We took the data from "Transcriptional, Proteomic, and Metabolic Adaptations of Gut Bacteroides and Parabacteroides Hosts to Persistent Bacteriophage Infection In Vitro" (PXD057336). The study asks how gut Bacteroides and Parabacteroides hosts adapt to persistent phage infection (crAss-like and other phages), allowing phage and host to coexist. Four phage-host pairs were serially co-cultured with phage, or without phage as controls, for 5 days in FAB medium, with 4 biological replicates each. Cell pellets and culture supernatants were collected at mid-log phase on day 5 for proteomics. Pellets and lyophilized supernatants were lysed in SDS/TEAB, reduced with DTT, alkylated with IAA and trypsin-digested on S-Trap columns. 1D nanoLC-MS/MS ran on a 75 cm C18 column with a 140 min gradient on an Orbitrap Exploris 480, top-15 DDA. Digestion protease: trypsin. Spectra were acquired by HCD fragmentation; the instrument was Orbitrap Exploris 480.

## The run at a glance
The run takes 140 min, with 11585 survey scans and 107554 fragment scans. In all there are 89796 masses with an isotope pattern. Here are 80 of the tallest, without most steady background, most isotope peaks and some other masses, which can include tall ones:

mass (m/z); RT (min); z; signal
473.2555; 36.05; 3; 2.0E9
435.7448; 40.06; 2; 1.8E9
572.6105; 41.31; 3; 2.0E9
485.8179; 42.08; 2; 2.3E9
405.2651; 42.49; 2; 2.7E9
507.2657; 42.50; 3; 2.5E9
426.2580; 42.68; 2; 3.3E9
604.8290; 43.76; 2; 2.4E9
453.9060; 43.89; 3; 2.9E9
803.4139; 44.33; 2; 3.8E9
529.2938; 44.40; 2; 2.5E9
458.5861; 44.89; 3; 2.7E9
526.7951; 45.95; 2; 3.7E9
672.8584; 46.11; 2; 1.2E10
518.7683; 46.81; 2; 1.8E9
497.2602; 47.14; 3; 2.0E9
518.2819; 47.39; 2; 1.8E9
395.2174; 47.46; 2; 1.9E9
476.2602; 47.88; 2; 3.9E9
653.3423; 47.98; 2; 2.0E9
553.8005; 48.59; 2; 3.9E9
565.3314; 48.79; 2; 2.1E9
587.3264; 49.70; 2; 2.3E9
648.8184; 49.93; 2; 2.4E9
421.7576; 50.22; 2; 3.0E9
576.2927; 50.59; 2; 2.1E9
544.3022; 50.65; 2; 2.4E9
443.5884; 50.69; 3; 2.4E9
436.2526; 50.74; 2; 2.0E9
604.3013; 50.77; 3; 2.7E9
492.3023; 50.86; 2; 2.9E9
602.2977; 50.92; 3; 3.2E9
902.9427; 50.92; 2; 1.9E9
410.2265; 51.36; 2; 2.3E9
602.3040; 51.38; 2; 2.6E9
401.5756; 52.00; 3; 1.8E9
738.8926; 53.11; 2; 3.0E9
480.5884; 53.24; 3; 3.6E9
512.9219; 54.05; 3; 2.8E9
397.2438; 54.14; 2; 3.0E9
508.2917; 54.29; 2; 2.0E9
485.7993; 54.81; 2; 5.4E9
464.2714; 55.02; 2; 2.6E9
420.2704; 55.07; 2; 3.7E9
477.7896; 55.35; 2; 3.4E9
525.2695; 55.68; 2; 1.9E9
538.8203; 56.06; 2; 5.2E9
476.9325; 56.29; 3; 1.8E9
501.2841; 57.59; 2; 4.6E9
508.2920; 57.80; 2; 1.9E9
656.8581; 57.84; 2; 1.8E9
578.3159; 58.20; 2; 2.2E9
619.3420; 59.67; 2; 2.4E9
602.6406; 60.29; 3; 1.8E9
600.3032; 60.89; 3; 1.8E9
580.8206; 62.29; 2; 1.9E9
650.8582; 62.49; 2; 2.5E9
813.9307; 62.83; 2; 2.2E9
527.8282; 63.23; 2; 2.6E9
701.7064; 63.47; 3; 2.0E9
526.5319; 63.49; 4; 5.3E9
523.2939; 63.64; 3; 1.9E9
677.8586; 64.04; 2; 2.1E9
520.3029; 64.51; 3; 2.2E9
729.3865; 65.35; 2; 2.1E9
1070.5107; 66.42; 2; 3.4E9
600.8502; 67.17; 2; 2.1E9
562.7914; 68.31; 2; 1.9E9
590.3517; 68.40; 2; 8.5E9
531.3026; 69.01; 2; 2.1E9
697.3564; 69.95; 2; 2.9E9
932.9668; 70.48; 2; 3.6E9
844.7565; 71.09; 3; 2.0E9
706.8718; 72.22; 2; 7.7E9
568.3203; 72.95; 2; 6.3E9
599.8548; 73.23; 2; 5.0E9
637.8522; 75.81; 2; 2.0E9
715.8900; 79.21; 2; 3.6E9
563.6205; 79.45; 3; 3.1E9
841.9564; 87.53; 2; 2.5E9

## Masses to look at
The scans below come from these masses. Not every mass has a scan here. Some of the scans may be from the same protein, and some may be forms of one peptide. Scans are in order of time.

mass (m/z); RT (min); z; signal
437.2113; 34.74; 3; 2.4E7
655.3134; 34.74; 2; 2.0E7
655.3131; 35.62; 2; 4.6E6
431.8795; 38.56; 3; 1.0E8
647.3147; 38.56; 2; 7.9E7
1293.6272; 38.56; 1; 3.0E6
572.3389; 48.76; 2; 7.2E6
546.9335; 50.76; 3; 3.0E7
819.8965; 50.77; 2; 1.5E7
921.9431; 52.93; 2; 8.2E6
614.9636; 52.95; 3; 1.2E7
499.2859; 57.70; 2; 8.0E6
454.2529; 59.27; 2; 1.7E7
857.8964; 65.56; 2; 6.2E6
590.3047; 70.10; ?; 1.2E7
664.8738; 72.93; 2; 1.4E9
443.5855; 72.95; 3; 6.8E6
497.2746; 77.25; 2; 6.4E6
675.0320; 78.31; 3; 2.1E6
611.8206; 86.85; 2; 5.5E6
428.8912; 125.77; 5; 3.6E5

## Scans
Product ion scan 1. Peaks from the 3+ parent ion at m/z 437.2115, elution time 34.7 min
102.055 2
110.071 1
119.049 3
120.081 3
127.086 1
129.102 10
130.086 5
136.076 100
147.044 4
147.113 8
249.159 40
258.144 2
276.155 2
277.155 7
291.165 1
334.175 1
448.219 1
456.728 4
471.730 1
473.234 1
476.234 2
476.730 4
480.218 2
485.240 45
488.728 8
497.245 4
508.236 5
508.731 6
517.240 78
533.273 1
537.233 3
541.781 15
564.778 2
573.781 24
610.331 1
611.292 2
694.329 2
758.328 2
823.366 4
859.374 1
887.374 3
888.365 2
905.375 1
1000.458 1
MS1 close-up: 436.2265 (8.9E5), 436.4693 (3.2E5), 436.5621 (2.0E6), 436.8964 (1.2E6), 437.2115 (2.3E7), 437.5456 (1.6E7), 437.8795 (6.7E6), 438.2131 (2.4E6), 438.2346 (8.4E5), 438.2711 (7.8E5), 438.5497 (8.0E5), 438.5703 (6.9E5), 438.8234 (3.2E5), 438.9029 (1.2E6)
Top candidate: YLGPARDNM(ox)EK
Chance of being right: 99%
What each peak is:
102.055 2 imm E
110.071 1 ?
119.049 3 ?
120.081 3 ?
127.086 1 ?
129.102 10 y1-H2O+
130.086 5 y1-NH3+
136.076 100 imm Y
147.044 4 ?
147.113 8 y1+
249.159 40 a2+
258.144 2 y2-H2O+
276.155 2 y2+
277.155 7 b2+
291.165 1 ?
334.175 1 b3+
448.219 1 ?
456.728 4 y8-CH4SO++
471.730 1 ?
473.234 1 y4-CH4SO+
476.234 2 ?
476.730 4 ?
480.218 2 y8-NH3++
485.240 45 y9-CH4SO++
488.728 8 y8++
497.245 4 ?
508.236 5 y9-H2O++
508.731 6 b9-H2O++
517.240 78 y9++
533.273 1 ?
537.233 3 y4+
541.781 15 y10-CH4SO++
564.778 2 y10-H2O++
573.781 24 y10++
610.331 1 ?
611.292 2 ?
694.329 2 ?
758.328 2 ?
823.366 4 ?
859.374 1 ?
887.374 3 ?
888.365 2 ?
905.375 1 ?
1000.458 1 ?

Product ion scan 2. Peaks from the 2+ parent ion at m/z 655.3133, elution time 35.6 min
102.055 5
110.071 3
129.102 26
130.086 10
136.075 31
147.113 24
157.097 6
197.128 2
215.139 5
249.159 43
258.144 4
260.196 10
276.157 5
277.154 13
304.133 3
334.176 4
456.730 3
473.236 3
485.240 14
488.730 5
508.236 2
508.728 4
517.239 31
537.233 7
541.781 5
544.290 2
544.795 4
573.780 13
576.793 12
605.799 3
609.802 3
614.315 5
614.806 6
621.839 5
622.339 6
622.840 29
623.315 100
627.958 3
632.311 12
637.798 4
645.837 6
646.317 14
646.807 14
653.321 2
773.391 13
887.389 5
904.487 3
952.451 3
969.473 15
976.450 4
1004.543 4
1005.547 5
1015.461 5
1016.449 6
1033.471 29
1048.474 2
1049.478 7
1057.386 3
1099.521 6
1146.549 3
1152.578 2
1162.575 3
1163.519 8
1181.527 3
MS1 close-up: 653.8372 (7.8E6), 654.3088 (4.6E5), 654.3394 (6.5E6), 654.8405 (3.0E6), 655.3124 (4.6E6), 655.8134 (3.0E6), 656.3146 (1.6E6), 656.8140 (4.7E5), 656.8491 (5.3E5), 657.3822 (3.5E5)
Same neutral mass as scan 1, in a different charge state. Shared peaks include scan 1's b2+, b3+, y1+, y2+, y4+, y8++, y9++ and y10++.
Top candidate: YLGPARDNM(ox)EK
Chance of being right: 99%
What each peak is:
102.055 5 imm E
110.071 3 ?
129.102 26 y1-H2O+
130.086 10 y1-NH3+
136.075 31 imm Y
147.113 24 y1+
157.097 6 ?
197.128 2 ?
215.139 5 ?
249.159 43 a2+
258.144 4 y2-H2O+
260.196 10 ?
276.157 5 y2+
277.154 13 b2+
304.133 3 ?
334.176 4 b3+
456.730 3 y8-CH4SO++
473.236 3 y4-CH4SO+
485.240 14 y9-CH4SO++
488.730 5 y8++
508.236 2 y9-H2O++
508.728 4 ?
517.239 31 y9++
537.233 7 y4+
541.781 5 y10-CH4SO++
544.290 2 ?
544.795 4 ?
573.780 13 y10++
576.793 12 ?
605.799 3 ?
609.802 3 ?
614.315 5 ?
614.806 6 ?
621.839 5 ?
622.339 6 ?
622.840 29 ?
623.315 100 prec-CH4SO++
627.958 3 ?
632.311 12 ?
637.798 4 ?
645.837 6 ?
646.317 14 ?
646.807 14 ?
653.321 2 ?
773.391 13 b7+
887.389 5 ?
904.487 3 ?
952.451 3 ?
969.473 15 y9-CH4SO+
976.450 4 y8+
1004.543 4 ?
1005.547 5 ?
1015.461 5 y9-H2O+
1016.449 6 ?
1033.471 29 y9+
1048.474 2 ?
1049.478 7 ?
1057.386 3 ?
1099.521 6 b10-CH4SO+
1146.549 3 y10+
1152.578 2 ?
1162.575 3 ?
1163.519 8 b10+
1181.527 3 ?

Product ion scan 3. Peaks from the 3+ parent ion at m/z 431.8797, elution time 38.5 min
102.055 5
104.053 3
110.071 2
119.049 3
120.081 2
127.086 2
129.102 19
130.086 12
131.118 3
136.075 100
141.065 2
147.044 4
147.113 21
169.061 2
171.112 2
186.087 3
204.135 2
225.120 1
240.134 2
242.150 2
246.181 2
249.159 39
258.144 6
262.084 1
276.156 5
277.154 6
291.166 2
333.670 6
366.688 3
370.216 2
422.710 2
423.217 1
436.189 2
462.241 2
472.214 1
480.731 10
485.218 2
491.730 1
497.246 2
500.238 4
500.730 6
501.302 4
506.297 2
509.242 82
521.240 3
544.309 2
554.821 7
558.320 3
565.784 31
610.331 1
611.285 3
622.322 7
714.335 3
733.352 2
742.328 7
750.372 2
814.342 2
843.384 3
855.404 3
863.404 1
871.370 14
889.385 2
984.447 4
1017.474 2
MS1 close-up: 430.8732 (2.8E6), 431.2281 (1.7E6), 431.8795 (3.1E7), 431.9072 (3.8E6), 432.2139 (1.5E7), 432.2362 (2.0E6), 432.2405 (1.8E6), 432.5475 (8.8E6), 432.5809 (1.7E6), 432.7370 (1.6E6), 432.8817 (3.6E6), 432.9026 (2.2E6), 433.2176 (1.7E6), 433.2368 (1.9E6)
Against scan 2, this peptide measures about 15.99 Da lighter. The peaks in common include scan 2's b2+, y1+ and y2+. Moved by the same mass, divided by the ion's charge: that scan's y4+ to 521.240, y8++ to 480.731, y9+ to 1017.474, y9++ to 509.242, y10++ to 565.784.
Top candidate: YLGPARDNMEK
Chance of being right: 99%
What each peak is:
102.055 5 imm E
104.053 3 imm M
110.071 2 ?
119.049 3 ?
120.081 2 ?
127.086 2 ?
129.102 19 y1-H2O+
130.086 12 y1-NH3+
131.118 3 ?
136.075 100 imm Y
141.065 2 ?
147.044 4 ?
147.113 21 y1+
169.061 2 ?
171.112 2 internal-LG
186.087 3 ?
204.135 2 ?
225.120 1 ?
240.134 2 ?
242.150 2 ?
246.181 2 ?
249.159 39 a2+
258.144 6 y2-H2O+
262.084 1 ?
276.156 5 y2+
277.154 6 b2+
291.166 2 ?
333.670 6 ?
366.688 3 ?
370.216 2 ?
422.710 2 ?
423.217 1 ?
436.189 2 ?
462.241 2 ?
472.214 1 y8-NH3++
480.731 10 y8++
485.218 2 ?
491.730 1 ?
497.246 2 ?
500.238 4 y9-H2O++
500.730 6 ?
501.302 4 ?
506.297 2 ?
509.242 82 y9++
521.240 3 y4+
544.309 2 ?
554.821 7 ?
558.320 3 ?
565.784 31 y10++
610.331 1 ?
611.285 3 ?
622.322 7 ?
714.335 3 ?
733.352 2 ?
742.328 7 ?
750.372 2 ?
814.342 2 ?
843.384 3 ?
855.404 3 ?
863.404 1 y7+
871.370 14 ?
889.385 2 ?
984.447 4 ?
1017.474 2 y9+

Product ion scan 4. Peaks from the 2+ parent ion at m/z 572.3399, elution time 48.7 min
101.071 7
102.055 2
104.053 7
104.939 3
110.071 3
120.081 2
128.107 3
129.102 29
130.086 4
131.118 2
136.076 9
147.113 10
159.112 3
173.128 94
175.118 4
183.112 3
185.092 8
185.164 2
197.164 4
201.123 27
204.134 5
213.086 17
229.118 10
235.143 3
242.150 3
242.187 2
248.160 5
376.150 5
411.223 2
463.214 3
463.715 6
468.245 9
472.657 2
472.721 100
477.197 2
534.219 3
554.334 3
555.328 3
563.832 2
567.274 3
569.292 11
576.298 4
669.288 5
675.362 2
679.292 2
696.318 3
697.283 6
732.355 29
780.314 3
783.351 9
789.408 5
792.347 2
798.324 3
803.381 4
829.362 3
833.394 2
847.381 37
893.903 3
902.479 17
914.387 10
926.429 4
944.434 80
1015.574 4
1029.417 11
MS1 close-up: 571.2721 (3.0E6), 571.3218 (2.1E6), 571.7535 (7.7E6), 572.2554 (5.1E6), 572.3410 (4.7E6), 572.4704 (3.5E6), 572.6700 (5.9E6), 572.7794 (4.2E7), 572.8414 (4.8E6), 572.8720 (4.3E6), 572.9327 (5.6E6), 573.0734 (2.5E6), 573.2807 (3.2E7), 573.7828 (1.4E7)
Top candidate: KIINVLGSDGK
Chance of being right: 90%
What each peak is:
101.071 7 ?
102.055 2 ?
104.053 7 ?
104.939 3 ?
110.071 3 ?
120.081 2 ?
128.107 3 ?
129.102 29 y1-H2O+
130.086 4 y1-NH3+
131.118 2 ?
136.076 9 ?
147.113 10 y1+
159.112 3 ?
173.128 94 ?
175.118 4 ?
183.112 3 ?
185.092 8 ?
185.164 2 ?
197.164 4 ?
201.123 27 ?
204.134 5 y2+
213.086 17 ?
229.118 10 ?
235.143 3 ?
242.150 3 ?
242.187 2 b2+
248.160 5 ?
376.150 5 ?
411.223 2 ?
463.214 3 y5+
463.715 6 ?
468.245 9 ?
472.657 2 ?
472.721 100 ?
477.197 2 ?
534.219 3 ?
554.334 3 ?
555.328 3 ?
563.832 2 ?
567.274 3 ?
569.292 11 ?
576.298 4 y6+
669.288 5 ?
675.362 2 y7+
679.292 2 ?
696.318 3 ?
697.283 6 ?
732.355 29 ?
780.314 3 ?
783.351 9 ?
789.408 5 y8+
792.347 2 ?
798.324 3 ?
803.381 4 ?
829.362 3 ?
833.394 2 ?
847.381 37 ?
893.903 3 ?
902.479 17 ?
914.387 10 ?
926.429 4 ?
944.434 80 ?
1015.574 4 y10+
1029.417 11 ?

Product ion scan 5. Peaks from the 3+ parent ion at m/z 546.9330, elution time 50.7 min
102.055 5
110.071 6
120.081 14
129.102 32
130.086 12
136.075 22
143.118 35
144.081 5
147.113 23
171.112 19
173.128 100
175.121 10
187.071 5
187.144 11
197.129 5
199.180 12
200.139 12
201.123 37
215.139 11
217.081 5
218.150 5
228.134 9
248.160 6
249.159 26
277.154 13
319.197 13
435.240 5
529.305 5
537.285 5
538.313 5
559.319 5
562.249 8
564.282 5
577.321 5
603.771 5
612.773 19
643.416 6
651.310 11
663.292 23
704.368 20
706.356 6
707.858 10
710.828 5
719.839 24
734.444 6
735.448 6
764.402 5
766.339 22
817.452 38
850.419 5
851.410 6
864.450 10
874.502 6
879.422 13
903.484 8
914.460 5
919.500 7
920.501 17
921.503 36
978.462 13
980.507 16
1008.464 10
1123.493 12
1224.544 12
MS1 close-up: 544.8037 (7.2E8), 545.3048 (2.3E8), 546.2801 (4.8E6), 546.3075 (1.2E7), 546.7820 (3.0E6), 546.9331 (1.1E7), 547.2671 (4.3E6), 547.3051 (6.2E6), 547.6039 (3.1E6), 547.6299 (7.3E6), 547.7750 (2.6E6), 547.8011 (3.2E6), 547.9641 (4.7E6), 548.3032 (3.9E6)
Top candidate: SLLTTDEIDSEC(cam)KK
Chance of being right: 99%
What each peak is:
102.055 5 imm E
110.071 6 ?
120.081 14 ?
129.102 32 y1-H2O+
130.086 12 y1-NH3+
136.075 22 ?
143.118 35 ?
144.081 5 ?
147.113 23 y1+
171.112 19 ?
173.128 100 a2+
175.121 10 ?
187.071 5 ?
187.144 11 ?
197.129 5 ?
199.180 12 ?
200.139 12 ?
201.123 37 b2+
215.139 11 ?
217.081 5 ?
218.150 5 ?
228.134 9 ?
248.160 6 ?
249.159 26 ?
277.154 13 ?
319.197 13 ?
435.240 5 y3+
529.305 5 ?
537.285 5 ?
538.313 5 ?
559.319 5 ?
562.249 8 y9++
564.282 5 y4+
577.321 5 ?
603.771 5 y10-H2O++
612.773 19 y10++
643.416 6 ?
651.310 11 y5+
663.292 23 y11++
704.368 20 ?
706.356 6 ?
707.858 10 ?
710.828 5 y12-H2O++
719.839 24 y12++
734.444 6 ?
735.448 6 ?
764.402 5 ?
766.339 22 y6+
817.452 38 ?
850.419 5 ?
851.410 6 ?
864.450 10 ?
874.502 6 ?
879.422 13 y7+
903.484 8 ?
914.460 5 ?
919.500 7 ?
920.501 17 ?
921.503 36 ?
978.462 13 ?
980.507 16 ?
1008.464 10 y8+
1123.493 12 y9+
1224.544 12 y10+

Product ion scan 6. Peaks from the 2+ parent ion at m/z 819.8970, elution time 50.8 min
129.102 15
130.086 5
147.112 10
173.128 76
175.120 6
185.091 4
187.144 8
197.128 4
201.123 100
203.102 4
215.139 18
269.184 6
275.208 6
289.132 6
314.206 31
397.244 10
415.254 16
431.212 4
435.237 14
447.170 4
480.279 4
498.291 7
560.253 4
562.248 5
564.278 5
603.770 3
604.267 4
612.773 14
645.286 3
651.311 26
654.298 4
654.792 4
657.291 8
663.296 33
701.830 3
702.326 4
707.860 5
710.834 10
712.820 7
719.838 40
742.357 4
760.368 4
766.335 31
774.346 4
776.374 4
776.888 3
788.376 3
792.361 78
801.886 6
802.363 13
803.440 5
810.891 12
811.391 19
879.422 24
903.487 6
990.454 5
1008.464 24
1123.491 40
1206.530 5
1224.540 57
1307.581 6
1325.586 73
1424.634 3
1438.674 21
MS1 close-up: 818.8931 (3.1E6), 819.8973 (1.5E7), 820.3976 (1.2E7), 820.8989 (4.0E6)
Same neutral mass as scan 5, at another charge and at about the same time. Shared peaks include that scan's y7+, y8+, y9+, y9++, y10+, y10++, y11++ and y12++.
Top candidate: SLLTTDEIDSEC(cam)KK
Chance of being right: 99%
What each peak is:
129.102 15 y1-H2O+
130.086 5 y1-NH3+
147.112 10 y1+
173.128 76 a2+
175.120 6 ?
185.091 4 internal-TT-H2O
187.144 8 internal-LT-CO
197.128 4 internal-LT-H2O
201.123 100 b2+
203.102 4 internal-TT
215.139 18 internal-LT
269.184 6 ?
275.208 6 y2+
289.132 6 internal-C(cam)K
314.206 31 b3+
397.244 10 b4-H2O+
415.254 16 b4+
431.212 4 y7-H2O++
435.237 14 y3+
447.170 4 internal-TTDE
480.279 4 ?
498.291 7 b5-H2O+
560.253 4 ?
562.248 5 y9++
564.278 5 y4+
603.770 3 y10-H2O++
604.267 4 y10-H2O++ 13C
612.773 14 y10++
645.286 3 ?
651.311 26 y5+
654.298 4 ?
654.792 4 ?
657.291 8 ?
663.296 33 y11++
701.830 3 ?
702.326 4 ?
707.860 5 ?
710.834 10 y12-H2O++
712.820 7 ?
719.838 40 y12++
742.357 4 b7-H2O+
760.368 4 b7+
766.335 31 y6+
774.346 4 ?
776.374 4 y13++
776.888 3 ?
788.376 3 ?
792.361 78 ?
801.886 6 ?
802.363 13 ?
803.440 5 ?
810.891 12 prec-H2O++
811.391 19 prec-H2O++ 13C
879.422 24 y7+
903.487 6 ?
990.454 5 y8-H2O+
1008.464 24 y8+
1123.491 40 y9+
1206.530 5 y10-H2O+
1224.540 57 y10+
1307.581 6 y11-H2O+
1325.586 73 y11+
1424.634 3 ?
1438.674 21 y12+

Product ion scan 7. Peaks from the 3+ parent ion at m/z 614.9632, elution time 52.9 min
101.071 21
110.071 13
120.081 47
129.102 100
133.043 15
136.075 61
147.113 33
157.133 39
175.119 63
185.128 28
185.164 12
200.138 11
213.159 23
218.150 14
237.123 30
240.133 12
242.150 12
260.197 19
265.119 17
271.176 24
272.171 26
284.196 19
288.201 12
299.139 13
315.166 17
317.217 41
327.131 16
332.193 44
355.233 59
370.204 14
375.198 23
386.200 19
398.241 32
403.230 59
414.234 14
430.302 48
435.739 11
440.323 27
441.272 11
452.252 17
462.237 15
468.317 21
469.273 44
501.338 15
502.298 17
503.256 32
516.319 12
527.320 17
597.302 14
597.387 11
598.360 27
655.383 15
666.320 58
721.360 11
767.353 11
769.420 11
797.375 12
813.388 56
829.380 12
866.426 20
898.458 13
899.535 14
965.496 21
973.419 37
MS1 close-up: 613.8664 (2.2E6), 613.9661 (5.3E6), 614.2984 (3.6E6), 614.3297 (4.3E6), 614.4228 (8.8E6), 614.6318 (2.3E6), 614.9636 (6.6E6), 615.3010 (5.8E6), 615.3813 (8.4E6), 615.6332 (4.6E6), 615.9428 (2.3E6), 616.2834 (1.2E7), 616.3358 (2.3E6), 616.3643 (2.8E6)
Top candidate: KEGVLQNTC(cam)FYQAER
Chance of being right: 99%
What each peak is:
101.071 21 imm Q
110.071 13 ?
120.081 47 imm F
129.102 100 ?
133.043 15 imm C(cam)
136.075 61 imm Y
147.113 33 ?
157.133 39 ?
175.119 63 y1+
185.128 28 ?
185.164 12 ?
200.138 11 ?
213.159 23 ?
218.150 14 ?
237.123 30 ?
240.133 12 b2-H2O+
242.150 12 ?
260.197 19 ?
265.119 17 ?
271.176 24 ?
272.171 26 ?
284.196 19 ?
288.201 12 ?
299.139 13 ?
315.166 17 b3+
317.217 41 ?
327.131 16 ?
332.193 44 ?
355.233 59 ?
370.204 14 ?
375.198 23 y3+
386.200 19 ?
398.241 32 internal-GVLQ
403.230 59 ?
414.234 14 b4+
430.302 48 ?
435.739 11 b8++
440.323 27 ?
441.272 11 ?
452.252 17 ?
462.237 15 ?
468.317 21 ?
469.273 44 ?
501.338 15 ?
502.298 17 ?
503.256 32 y4+
516.319 12 ?
527.320 17 b5+
597.302 14 ?
597.387 11 ?
598.360 27 ?
655.383 15 b6+
666.320 58 y5+
721.360 11 ?
767.353 11 ?
769.420 11 b7+
797.375 12 ?
813.388 56 y6+
829.380 12 ?
866.426 20 ?
898.458 13 ?
899.535 14 ?
965.496 21 ?
973.419 37 y7+

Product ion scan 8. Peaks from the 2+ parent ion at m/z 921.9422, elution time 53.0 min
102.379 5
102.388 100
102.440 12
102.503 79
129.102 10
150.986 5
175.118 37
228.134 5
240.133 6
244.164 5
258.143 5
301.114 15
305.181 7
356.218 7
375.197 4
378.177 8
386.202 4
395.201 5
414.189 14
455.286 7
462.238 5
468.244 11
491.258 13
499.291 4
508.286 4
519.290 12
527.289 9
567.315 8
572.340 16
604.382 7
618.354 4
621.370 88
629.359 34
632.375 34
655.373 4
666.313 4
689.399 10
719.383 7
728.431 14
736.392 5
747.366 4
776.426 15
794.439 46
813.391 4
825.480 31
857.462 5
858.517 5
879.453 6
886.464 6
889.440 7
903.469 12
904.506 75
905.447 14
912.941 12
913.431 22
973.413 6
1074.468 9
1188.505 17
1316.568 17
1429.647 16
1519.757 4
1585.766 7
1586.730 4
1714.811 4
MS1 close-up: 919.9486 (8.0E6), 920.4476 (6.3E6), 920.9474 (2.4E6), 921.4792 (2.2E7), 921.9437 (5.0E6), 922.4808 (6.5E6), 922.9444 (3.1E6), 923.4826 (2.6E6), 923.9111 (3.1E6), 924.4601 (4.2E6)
Same neutral mass as scan 7, at another charge and at about the same time. Recurring here: scan 7's b6+, y1+, y3+, y5+, y6+ and y7+.
Top candidate: KEGVLQNTC(cam)FYQAER
Chance of being right: 99%
What each peak is:
102.379 5 ?
102.388 100 ?
102.440 12 ?
102.503 79 ?
129.102 10 ?
150.986 5 ?
175.118 37 y1+
228.134 5 ?
240.133 6 b2-H2O+
244.164 5 ?
258.143 5 b2+
301.114 15 ?
305.181 7 ?
356.218 7 ?
375.197 4 y3+
378.177 8 ?
386.202 4 ?
395.201 5 ?
414.189 14 ?
455.286 7 ?
462.238 5 ?
468.244 11 ?
491.258 13 ?
499.291 4 ?
508.286 4 ?
519.290 12 ?
527.289 9 ?
567.315 8 ?
572.340 16 ?
604.382 7 ?
618.354 4 ?
621.370 88 ?
629.359 34 ?
632.375 34 ?
655.373 4 b6+
666.313 4 y5+
689.399 10 ?
719.383 7 ?
728.431 14 ?
736.392 5 ?
747.366 4 ?
776.426 15 ?
794.439 46 ?
813.391 4 y6+
825.480 31 ?
857.462 5 ?
858.517 5 ?
879.453 6 ?
886.464 6 ?
889.440 7 ?
903.469 12 ?
904.506 75 ?
905.447 14 ?
912.941 12 prec-H2O++
913.431 22 prec-NH3++
973.413 6 y7+
1074.468 9 y8+
1188.505 17 y9+
1316.568 17 y10+
1429.647 16 y11+
1519.757 4 ?
1585.766 7 y13+
1586.730 4 ?
1714.811 4 y14+

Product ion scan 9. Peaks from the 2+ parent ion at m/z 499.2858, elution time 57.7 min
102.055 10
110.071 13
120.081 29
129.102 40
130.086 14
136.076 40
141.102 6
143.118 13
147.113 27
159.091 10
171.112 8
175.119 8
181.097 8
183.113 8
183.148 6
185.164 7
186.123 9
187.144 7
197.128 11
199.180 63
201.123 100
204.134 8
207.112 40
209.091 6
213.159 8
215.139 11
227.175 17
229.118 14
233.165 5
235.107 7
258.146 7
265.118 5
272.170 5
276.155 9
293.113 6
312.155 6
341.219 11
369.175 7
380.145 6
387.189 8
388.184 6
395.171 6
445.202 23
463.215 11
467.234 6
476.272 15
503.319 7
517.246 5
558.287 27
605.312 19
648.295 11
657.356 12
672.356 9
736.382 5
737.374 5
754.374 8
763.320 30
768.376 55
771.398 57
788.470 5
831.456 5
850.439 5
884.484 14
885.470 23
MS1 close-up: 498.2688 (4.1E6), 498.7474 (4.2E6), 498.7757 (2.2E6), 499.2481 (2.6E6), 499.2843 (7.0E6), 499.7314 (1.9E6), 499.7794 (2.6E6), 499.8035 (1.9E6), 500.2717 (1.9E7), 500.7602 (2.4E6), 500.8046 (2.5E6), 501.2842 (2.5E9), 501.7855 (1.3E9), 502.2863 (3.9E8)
Top candidate: IINVLGSD(-h2o)GK
Chance of being right: 50%
Also possible: IINVLGS(-h2o)DGK (35%)
Localization is not certain.
What each peak is for the leading candidate:
102.055 10 ?
110.071 13 ?
120.081 29 ?
129.102 40 y1-H2O+
130.086 14 y1-NH3+
136.076 40 ?
141.102 6 ?
143.118 13 ?
147.113 27 y1+
159.091 10 ?
171.112 8 ?
175.119 8 ?
181.097 8 ?
183.113 8 ?
183.148 6 ?
185.164 7 ?
186.123 9 y2-H2O+
187.144 7 ?
197.128 11 ?
199.180 63 a2+
201.123 100 ?
204.134 8 y2+
207.112 40 ?
209.091 6 ?
213.159 8 ?
215.139 11 ?
227.175 17 b2+
229.118 14 ?
233.165 5 ?
235.107 7 ?
258.146 7 internal-LGS
265.118 5 ?
272.170 5 ?
276.155 9 ?
293.113 6 ?
312.155 6 ?
341.219 11 b3+
369.175 7 ?
380.145 6 ?
387.189 8 ?
388.184 6 y4+
395.171 6 ?
445.202 23 y5+
463.215 11 ?
467.234 6 ?
476.272 15 ?
503.319 7 ?
517.246 5 ?
558.287 27 y6+
605.312 19 ?
648.295 11 ?
657.356 12 y7+
672.356 9 ?
736.382 5 ?
737.374 5 ?
754.374 8 y8-NH3+
763.320 30 ?
768.376 55 ?
771.398 57 y8+
788.470 5 ?
831.456 5 ?
850.439 5 ?
884.484 14 y9+
885.470 23 ?

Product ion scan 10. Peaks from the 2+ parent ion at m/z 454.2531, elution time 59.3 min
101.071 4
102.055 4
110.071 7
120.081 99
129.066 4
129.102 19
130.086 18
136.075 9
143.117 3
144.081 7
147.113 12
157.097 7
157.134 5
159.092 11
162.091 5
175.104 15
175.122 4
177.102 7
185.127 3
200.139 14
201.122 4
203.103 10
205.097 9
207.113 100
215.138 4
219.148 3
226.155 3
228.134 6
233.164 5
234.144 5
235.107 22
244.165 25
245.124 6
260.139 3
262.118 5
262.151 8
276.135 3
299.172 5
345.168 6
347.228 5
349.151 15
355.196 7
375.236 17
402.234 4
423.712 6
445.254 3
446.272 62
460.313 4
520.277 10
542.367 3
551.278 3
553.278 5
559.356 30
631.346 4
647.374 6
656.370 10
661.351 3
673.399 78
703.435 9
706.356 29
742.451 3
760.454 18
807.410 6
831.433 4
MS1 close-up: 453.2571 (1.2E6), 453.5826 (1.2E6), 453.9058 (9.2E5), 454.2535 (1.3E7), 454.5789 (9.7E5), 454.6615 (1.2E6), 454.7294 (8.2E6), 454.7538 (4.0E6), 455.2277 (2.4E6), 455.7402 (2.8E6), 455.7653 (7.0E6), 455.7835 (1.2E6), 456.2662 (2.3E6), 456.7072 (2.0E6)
Top candidate: SFNIAISR
Chance of being right: 99%
What each peak is:
101.071 4 ?
102.055 4 ?
110.071 7 ?
120.081 99 imm F
129.066 4 ?
129.102 19 ?
130.086 18 ?
136.075 9 ?
143.117 3 ?
144.081 7 ?
147.113 12 ?
157.097 7 ?
157.134 5 internal-IA-CO
159.092 11 ?
162.091 5 ?
175.104 15 ?
175.122 4 ?
177.102 7 ?
185.127 3 internal-IA
200.139 14 internal-NI-CO
201.122 4 internal-IS
203.103 10 ?
205.097 9 ?
207.113 100 a2+
215.138 4 ?
219.148 3 ?
226.155 3 ?
228.134 6 internal-NI
233.164 5 ?
234.144 5 ?
235.107 22 b2+
244.165 25 ?
245.124 6 y2-NH3+
260.139 3 ?
262.118 5 internal-FN
262.151 8 y2+
276.135 3 ?
299.172 5 internal-NIA
345.168 6 ?
347.228 5 ?
349.151 15 b3+
355.196 7 ?
375.236 17 y3+
402.234 4 ?
423.712 6 ?
445.254 3 ?
446.272 62 y4+
460.313 4 ?
520.277 10 ?
542.367 3 ?
551.278 3 ?
553.278 5 ?
559.356 30 y5+
631.346 4 ?
647.374 6 ?
656.370 10 y6-NH3+
661.351 3 ?
673.399 78 y6+
703.435 9 ?
706.356 29 ?
742.451 3 ?
760.454 18 ?
807.410 6 ?
831.433 4 ?

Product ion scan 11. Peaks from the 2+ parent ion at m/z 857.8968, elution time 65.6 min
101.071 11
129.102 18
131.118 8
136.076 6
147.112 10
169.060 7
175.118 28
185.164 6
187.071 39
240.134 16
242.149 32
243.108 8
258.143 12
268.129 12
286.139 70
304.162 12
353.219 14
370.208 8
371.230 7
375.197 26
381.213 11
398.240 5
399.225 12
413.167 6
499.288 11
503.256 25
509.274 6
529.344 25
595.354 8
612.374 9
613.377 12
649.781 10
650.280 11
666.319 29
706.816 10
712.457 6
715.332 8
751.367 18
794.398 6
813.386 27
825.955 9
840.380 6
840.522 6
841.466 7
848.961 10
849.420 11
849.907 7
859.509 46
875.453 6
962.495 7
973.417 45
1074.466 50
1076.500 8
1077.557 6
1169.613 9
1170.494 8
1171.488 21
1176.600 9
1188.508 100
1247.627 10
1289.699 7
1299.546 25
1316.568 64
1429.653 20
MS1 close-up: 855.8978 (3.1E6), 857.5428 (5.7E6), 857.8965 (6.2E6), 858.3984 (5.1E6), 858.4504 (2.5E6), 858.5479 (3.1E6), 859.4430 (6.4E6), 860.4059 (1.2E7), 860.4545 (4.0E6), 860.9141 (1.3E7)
Compared with scan 7, the neutral mass is about 128.09 Da lighter. Shared peaks include scan 7's y1+, y3+, y4+, y5+, y6+ and y7+. Moved by the same mass: scan 7's b3+ to 187.071 (b2+ here), b4+ to 286.139 (b3+ here), b5+ to 399.225 (b4+ here).
Top candidate: EGVLQNTC(cam)FYQAER
Chance of being right: 99%
What each peak is:
101.071 11 imm Q
129.102 18 ?
131.118 8 ?
136.076 6 imm Y
147.112 10 ?
169.060 7 b2-H2O+
175.118 28 y1+
185.164 6 ?
187.071 39 b2+
240.134 16 ?
242.149 32 internal-LQ
243.108 8 internal-QN
258.143 12 a3+
268.129 12 b3-H2O+
286.139 70 b3+
304.162 12 y2+
353.219 14 ?
370.208 8 ?
371.230 7 a4+
375.197 26 y3+
381.213 11 b4-H2O+
398.240 5 internal-GVLQ
399.225 12 b4+
413.167 6 ?
499.288 11 ?
503.256 25 y4+
509.274 6 b5-H2O+
529.344 25 ?
595.354 8 ?
612.374 9 ?
613.377 12 ?
649.781 10 y10-H2O++
650.280 11 y10-H2O++ 13C
666.319 29 y5+
706.816 10 y11-NH3++
712.457 6 ?
715.332 8 y11++
751.367 18 ?
794.398 6 ?
813.386 27 y6+
825.955 9 ?
840.380 6 ?
840.522 6 ?
841.466 7 ?
848.961 10 ?
849.420 11 ?
849.907 7 ?
859.509 46 ?
875.453 6 ?
962.495 7 ?
973.417 45 y7+
1074.466 50 y8+
1076.500 8 ?
1077.557 6 ?
1169.613 9 ?
1170.494 8 y9-H2O+
1171.488 21 y9-NH3+
1176.600 9 ?
1188.508 100 y9+
1247.627 10 ?
1289.699 7 ?
1299.546 25 y10-NH3+
1316.568 64 y10+
1429.653 20 y11+

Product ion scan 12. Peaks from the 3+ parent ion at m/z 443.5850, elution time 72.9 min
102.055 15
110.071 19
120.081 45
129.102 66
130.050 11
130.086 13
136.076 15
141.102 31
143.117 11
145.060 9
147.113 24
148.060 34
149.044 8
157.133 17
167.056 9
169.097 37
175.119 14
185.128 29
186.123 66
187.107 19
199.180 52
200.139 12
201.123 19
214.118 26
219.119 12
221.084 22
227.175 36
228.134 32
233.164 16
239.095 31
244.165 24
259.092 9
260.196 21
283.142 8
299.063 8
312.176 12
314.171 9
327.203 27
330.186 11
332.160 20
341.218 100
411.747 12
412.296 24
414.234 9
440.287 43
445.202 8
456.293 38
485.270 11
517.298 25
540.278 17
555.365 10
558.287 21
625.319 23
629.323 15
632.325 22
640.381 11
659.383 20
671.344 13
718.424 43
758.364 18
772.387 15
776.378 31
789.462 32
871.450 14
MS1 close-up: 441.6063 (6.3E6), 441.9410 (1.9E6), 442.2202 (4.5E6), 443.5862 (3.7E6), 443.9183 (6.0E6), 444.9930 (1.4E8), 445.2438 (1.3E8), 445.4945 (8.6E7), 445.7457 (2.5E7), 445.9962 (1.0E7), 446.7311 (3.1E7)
Top candidate: IINVLGSDGKLAE
Chance of being right: 99%
What each peak is:
102.055 15 imm E
110.071 19 ?
120.081 45 ?
129.102 66 ?
130.050 11 y1-H2O+
130.086 13 ?
136.076 15 ?
141.102 31 ?
143.117 11 ?
145.060 9 ?
147.113 24 ?
148.060 34 y1+
149.044 8 ?
157.133 17 ?
167.056 9 ?
169.097 37 ?
175.119 14 ?
185.128 29 ?
186.123 66 ?
187.107 19 ?
199.180 52 a2+
200.139 12 ?
201.123 19 ?
214.118 26 ?
219.119 12 ?
221.084 22 ?
227.175 36 b2+
228.134 32 ?
233.164 16 ?
239.095 31 ?
244.165 24 ?
259.092 9 ?
260.196 21 ?
283.142 8 ?
299.063 8 ?
312.176 12 ?
314.171 9 y3-H2O+
327.203 27 internal-INV
330.186 11 ?
332.160 20 ?
341.218 100 b3+
411.747 12 ?
412.296 24 ?
414.234 9 internal-DGKL
440.287 43 b4+
445.202 8 ?
456.293 38 ?
485.270 11 ?
517.298 25 y5+
540.278 17 ?
555.365 10 ?
558.287 21 ?
625.319 23 ?
629.323 15 ?
632.325 22 y6+
640.381 11 ?
659.383 20 ?
671.344 13 ?
718.424 43 ?
758.364 18 y8-H2O+
772.387 15 ?
776.378 31 y8+
789.462 32 ?
871.450 14 y9-H2O+

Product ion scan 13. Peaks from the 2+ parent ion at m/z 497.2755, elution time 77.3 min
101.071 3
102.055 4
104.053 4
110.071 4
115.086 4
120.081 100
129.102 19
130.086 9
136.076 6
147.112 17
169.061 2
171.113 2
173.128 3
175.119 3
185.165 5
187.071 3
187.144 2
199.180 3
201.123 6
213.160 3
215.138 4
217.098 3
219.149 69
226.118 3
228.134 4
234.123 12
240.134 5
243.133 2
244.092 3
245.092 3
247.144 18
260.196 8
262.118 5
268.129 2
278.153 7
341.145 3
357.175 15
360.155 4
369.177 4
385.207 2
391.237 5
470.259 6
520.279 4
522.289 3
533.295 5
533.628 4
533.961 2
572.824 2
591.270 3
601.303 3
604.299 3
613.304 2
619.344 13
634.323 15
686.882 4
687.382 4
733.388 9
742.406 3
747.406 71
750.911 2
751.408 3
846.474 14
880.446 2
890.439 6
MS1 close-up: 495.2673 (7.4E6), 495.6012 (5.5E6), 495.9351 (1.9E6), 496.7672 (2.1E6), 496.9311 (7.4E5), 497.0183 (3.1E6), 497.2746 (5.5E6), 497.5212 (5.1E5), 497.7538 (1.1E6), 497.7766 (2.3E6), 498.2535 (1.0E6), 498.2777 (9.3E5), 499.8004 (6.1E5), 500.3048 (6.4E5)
Top candidate: FVLNELMK
Chance of being right: 99%
What each peak is:
101.071 3 ?
102.055 4 imm E
104.053 4 imm M
110.071 4 ?
115.086 4 ?
120.081 100 imm F
129.102 19 y1-H2O+
130.086 9 y1-NH3+
136.076 6 ?
147.112 17 y1+
169.061 2 ?
171.113 2 ?
173.128 3 ?
175.119 3 ?
185.165 5 internal-VL-CO
187.071 3 ?
187.144 2 ?
199.180 3 ?
201.123 6 ?
213.160 3 internal-VL
215.138 4 internal-EL-CO
217.098 3 ?
219.149 69 a2+
226.118 3 ?
228.134 4 internal-LN
234.123 12 ?
240.134 5 ?
243.133 2 internal-EL
244.092 3 internal-NE
245.092 3 ?
247.144 18 b2+
260.196 8 ?
262.118 5 ?
268.129 2 ?
278.153 7 y2+
341.145 3 ?
357.175 15 internal-LNE
360.155 4 ?
369.177 4 ?
385.207 2 ?
391.237 5 y3+
470.259 6 internal-LNEL
520.279 4 y4+
522.289 3 ?
533.295 5 ?
533.628 4 ?
533.961 2 ?
572.824 2 ?
591.270 3 ?
601.303 3 ?
604.299 3 ?
613.304 2 ?
619.344 13 ?
634.323 15 y5+
686.882 4 ?
687.382 4 ?
733.388 9 ?
742.406 3 ?
747.406 71 y6+
750.911 2 ?
751.408 3 ?
846.474 14 y7+
880.446 2 ?
890.439 6 ?

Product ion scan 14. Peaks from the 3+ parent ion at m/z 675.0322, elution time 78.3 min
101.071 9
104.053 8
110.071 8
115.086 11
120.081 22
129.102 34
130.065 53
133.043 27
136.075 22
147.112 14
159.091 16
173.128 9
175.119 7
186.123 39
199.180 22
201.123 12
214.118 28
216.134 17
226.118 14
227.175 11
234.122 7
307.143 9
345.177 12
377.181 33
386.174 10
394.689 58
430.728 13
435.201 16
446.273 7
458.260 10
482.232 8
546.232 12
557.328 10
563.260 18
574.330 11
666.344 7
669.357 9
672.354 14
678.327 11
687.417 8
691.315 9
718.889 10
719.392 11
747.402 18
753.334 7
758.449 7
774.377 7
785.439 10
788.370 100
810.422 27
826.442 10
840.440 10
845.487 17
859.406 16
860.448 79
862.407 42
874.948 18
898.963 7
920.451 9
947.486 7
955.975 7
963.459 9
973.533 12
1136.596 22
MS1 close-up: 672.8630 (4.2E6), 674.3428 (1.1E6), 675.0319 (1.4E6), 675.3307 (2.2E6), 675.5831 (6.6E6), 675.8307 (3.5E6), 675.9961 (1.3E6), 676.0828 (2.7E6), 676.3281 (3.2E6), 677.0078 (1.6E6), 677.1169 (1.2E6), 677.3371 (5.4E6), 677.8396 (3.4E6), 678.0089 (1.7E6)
Top candidate: IIVASHNPDMVSAIQSIAR selected as M+1
Chance of being right: 90%
What each peak is:
101.071 9 imm Q
104.053 8 imm M
110.071 8 imm H
115.086 11 ?
120.081 22 ?
129.102 34 ?
130.065 53 ?
133.043 27 ?
136.075 22 ?
147.112 14 ?
159.091 16 ?
173.128 9 ?
175.119 7 y1+
186.123 39 ?
199.180 22 a2+
201.123 12 ?
214.118 28 ?
216.134 17 ?
226.118 14 ?
227.175 11 b2+
234.122 7 ?
307.143 9 ?
345.177 12 ?
377.181 33 ?
386.174 10 ?
394.689 58 ?
430.728 13 ?
435.201 16 ?
446.273 7 y4+
458.260 10 ?
482.232 8 ?
546.232 12 ?
557.328 10 ?
563.260 18 ?
574.330 11 y5+
666.344 7 ?
669.357 9 ?
672.354 14 ?
678.327 11 ?
687.417 8 y6+
691.315 9 ?
718.889 10 ?
719.392 11 ?
747.402 18 ?
753.334 7 ?
758.449 7 y7+
774.377 7 ?
785.439 10 ?
788.370 100 ?
810.422 27 ?
826.442 10 ?
840.440 10 ?
845.487 17 y8+
859.406 16 ?
860.448 79 ?
862.407 42 ?
874.948 18 ?
898.963 7 ?
920.451 9 ?
947.486 7 b9+
955.975 7 ?
963.459 9 ?
973.533 12 ?
1136.596 22 ?

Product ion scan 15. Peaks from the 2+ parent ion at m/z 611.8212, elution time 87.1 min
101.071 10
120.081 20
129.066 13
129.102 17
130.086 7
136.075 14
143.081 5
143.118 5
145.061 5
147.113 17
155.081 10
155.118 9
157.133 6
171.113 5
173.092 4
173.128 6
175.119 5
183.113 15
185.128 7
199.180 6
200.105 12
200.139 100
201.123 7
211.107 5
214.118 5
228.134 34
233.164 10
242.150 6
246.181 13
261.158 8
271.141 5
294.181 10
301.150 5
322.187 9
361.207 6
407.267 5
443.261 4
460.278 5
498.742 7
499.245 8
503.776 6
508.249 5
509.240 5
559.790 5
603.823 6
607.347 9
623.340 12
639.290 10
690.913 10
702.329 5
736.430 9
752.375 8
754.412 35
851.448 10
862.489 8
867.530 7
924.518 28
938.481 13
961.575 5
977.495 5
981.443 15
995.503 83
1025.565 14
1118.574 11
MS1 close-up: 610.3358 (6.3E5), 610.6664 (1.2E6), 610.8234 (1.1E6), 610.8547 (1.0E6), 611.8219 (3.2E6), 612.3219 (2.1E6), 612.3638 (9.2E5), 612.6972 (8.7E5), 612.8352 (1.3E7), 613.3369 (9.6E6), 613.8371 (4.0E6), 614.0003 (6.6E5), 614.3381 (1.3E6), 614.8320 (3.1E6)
Top candidate: NLGSDISEIFK
Chance of being right: 99%
What each peak is:
101.071 10 ?
120.081 20 imm F
129.066 13 ?
129.102 17 y1-H2O+
130.086 7 y1-NH3+
136.075 14 ?
143.081 5 ?
143.118 5 internal-LG-CO
145.061 5 internal-GS
147.113 17 y1+
155.081 10 ?
155.118 9 ?
157.133 6 ?
171.113 5 internal-LG
173.092 4 ?
173.128 6 internal-IS-CO
175.119 5 ?
183.113 15 internal-IS-H2O
185.128 7 ?
199.180 6 ?
200.105 12 ?
200.139 100 a2+
201.123 7 internal-IS
211.107 5 b2-NH3+
214.118 5 ?
228.134 34 b2+
233.164 10 internal-IF-CO
242.150 6 ?
246.181 13 ?
261.158 8 internal-IF
271.141 5 ?
294.181 10 y2+
301.150 5 ?
322.187 9 ?
361.207 6 ?
407.267 5 y3+
443.261 4 ?
460.278 5 ?
498.742 7 ?
499.245 8 ?
503.776 6 ?
508.249 5 ?
509.240 5 ?
559.790 5 ?
603.823 6 ?
607.347 9 ?
623.340 12 y5+
639.290 10 ?
690.913 10 ?
702.329 5 ?
736.430 9 y6+
752.375 8 ?
754.412 35 ?
851.448 10 y7+
862.489 8 ?
867.530 7 ?
924.518 28 ?
938.481 13 y8+
961.575 5 ?
977.495 5 y9-H2O+
981.443 15 ?
995.503 83 y9+
1025.565 14 ?
1118.574 11 ?
Probably co-isolated: GAINDLMADFR [z=2] - 129.066 is b2+ | 175.119 is y1+ | 242.150 is b3+ | 322.187 is y2+ | 508.249 is y4+ | 639.290 is y5+ | 752.375 is y6+ | 981.443 is y8+

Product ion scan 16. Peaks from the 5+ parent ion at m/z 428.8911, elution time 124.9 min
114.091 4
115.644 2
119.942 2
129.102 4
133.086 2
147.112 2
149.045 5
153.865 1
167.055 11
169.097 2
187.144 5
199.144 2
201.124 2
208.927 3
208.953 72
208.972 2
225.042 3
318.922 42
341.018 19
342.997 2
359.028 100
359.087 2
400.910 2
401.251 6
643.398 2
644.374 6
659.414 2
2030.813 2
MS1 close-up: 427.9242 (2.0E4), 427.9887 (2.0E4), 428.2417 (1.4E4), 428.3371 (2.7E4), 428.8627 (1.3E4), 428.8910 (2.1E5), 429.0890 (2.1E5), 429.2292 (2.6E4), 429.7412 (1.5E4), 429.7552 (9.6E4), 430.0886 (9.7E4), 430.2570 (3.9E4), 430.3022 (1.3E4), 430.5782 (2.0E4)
Top candidate: not identified

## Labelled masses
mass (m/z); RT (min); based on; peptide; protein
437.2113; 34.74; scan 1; YLGPARDNM(ox)EK; fructose-bisphosphate aldolase (A0A139KYC6)
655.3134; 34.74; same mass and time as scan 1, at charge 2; YLGPARDNM(ox)EK; fructose-bisphosphate aldolase (A0A139KYC6)
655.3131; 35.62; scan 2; YLGPARDNM(ox)EK; fructose-bisphosphate aldolase (A0A139KYC6)
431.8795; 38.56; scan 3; YLGPARDNMEK; fructose-bisphosphate aldolase (A0A139KYC6)
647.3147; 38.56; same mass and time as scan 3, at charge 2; YLGPARDNMEK; fructose-bisphosphate aldolase (A0A139KYC6)
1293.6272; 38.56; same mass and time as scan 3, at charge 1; YLGPARDNMEK; fructose-bisphosphate aldolase (A0A139KYC6)
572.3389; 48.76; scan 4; KIINVLGSDGK; fructose-bisphosphate aldolase (A0A139KYC6)
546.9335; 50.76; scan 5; SLLTTDEIDSEC(cam)KK; Uncharacterized protein (A0A3E4KX90)
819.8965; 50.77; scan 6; SLLTTDEIDSEC(cam)KK; Uncharacterized protein (A0A3E4KX90)
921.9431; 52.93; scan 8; KEGVLQNTC(cam)FYQAER; ATPase AAA-type core domain-containing protein (A0AB37M843)
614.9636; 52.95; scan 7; KEGVLQNTC(cam)FYQAER; ATPase AAA-type core domain-containing protein (A0AB37M843)
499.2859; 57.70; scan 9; IINVLGSD(-h2o)GK (site uncertain); fructose-bisphosphate aldolase (A0A139KYC6)
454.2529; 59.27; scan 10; SFNIAISR; ATPase AAA-type core domain-containing protein (A0AB37M843)
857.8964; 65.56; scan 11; EGVLQNTC(cam)FYQAER; ATPase AAA-type core domain-containing protein (A0AB37M843)
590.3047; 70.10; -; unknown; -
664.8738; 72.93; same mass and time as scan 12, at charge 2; IINVLGSDGKLAE; fructose-bisphosphate aldolase (A0A139KYC6)
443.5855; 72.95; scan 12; IINVLGSDGKLAE; fructose-bisphosphate aldolase (A0A139KYC6)
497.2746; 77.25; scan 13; FVLNELMK; Uncharacterized protein (A0A3E4KX90)
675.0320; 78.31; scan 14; IIVASHNPDMVSAIQSIAR selected as M+1; ATPase AAA-type core domain-containing protein (A0AB37M843)
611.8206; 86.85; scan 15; NLGSDISEIFK; ATPase AAA-type core domain-containing protein (A0AB37M843)
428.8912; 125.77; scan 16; unknown; -

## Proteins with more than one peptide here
- Scans 1, 2, 3, 4, 9 and 12: 4 peptides of fructose-bisphosphate aldolase (DW712_15390, A0A139KYC6, Bacteroides intestinalis). These scans cover residues 306-316 and 321-334 of its 334 residues.
- Scans 5, 6 and 13: 2 peptides of Uncharacterized protein (DWX27_03540, A0A3E4KX90, Bacteroides intestinalis). These scans cover residues 70-83 and 299-306 of its 376 residues.
- Scans 7, 8, 10, 11, 14 and 15: 5 peptides of ATPase AAA-type core domain-containing protein (DWZ32_17540, A0AB37M843, Bacteroides intestinalis). These scans cover residues 361-394 and 406-424 of its 435 residues.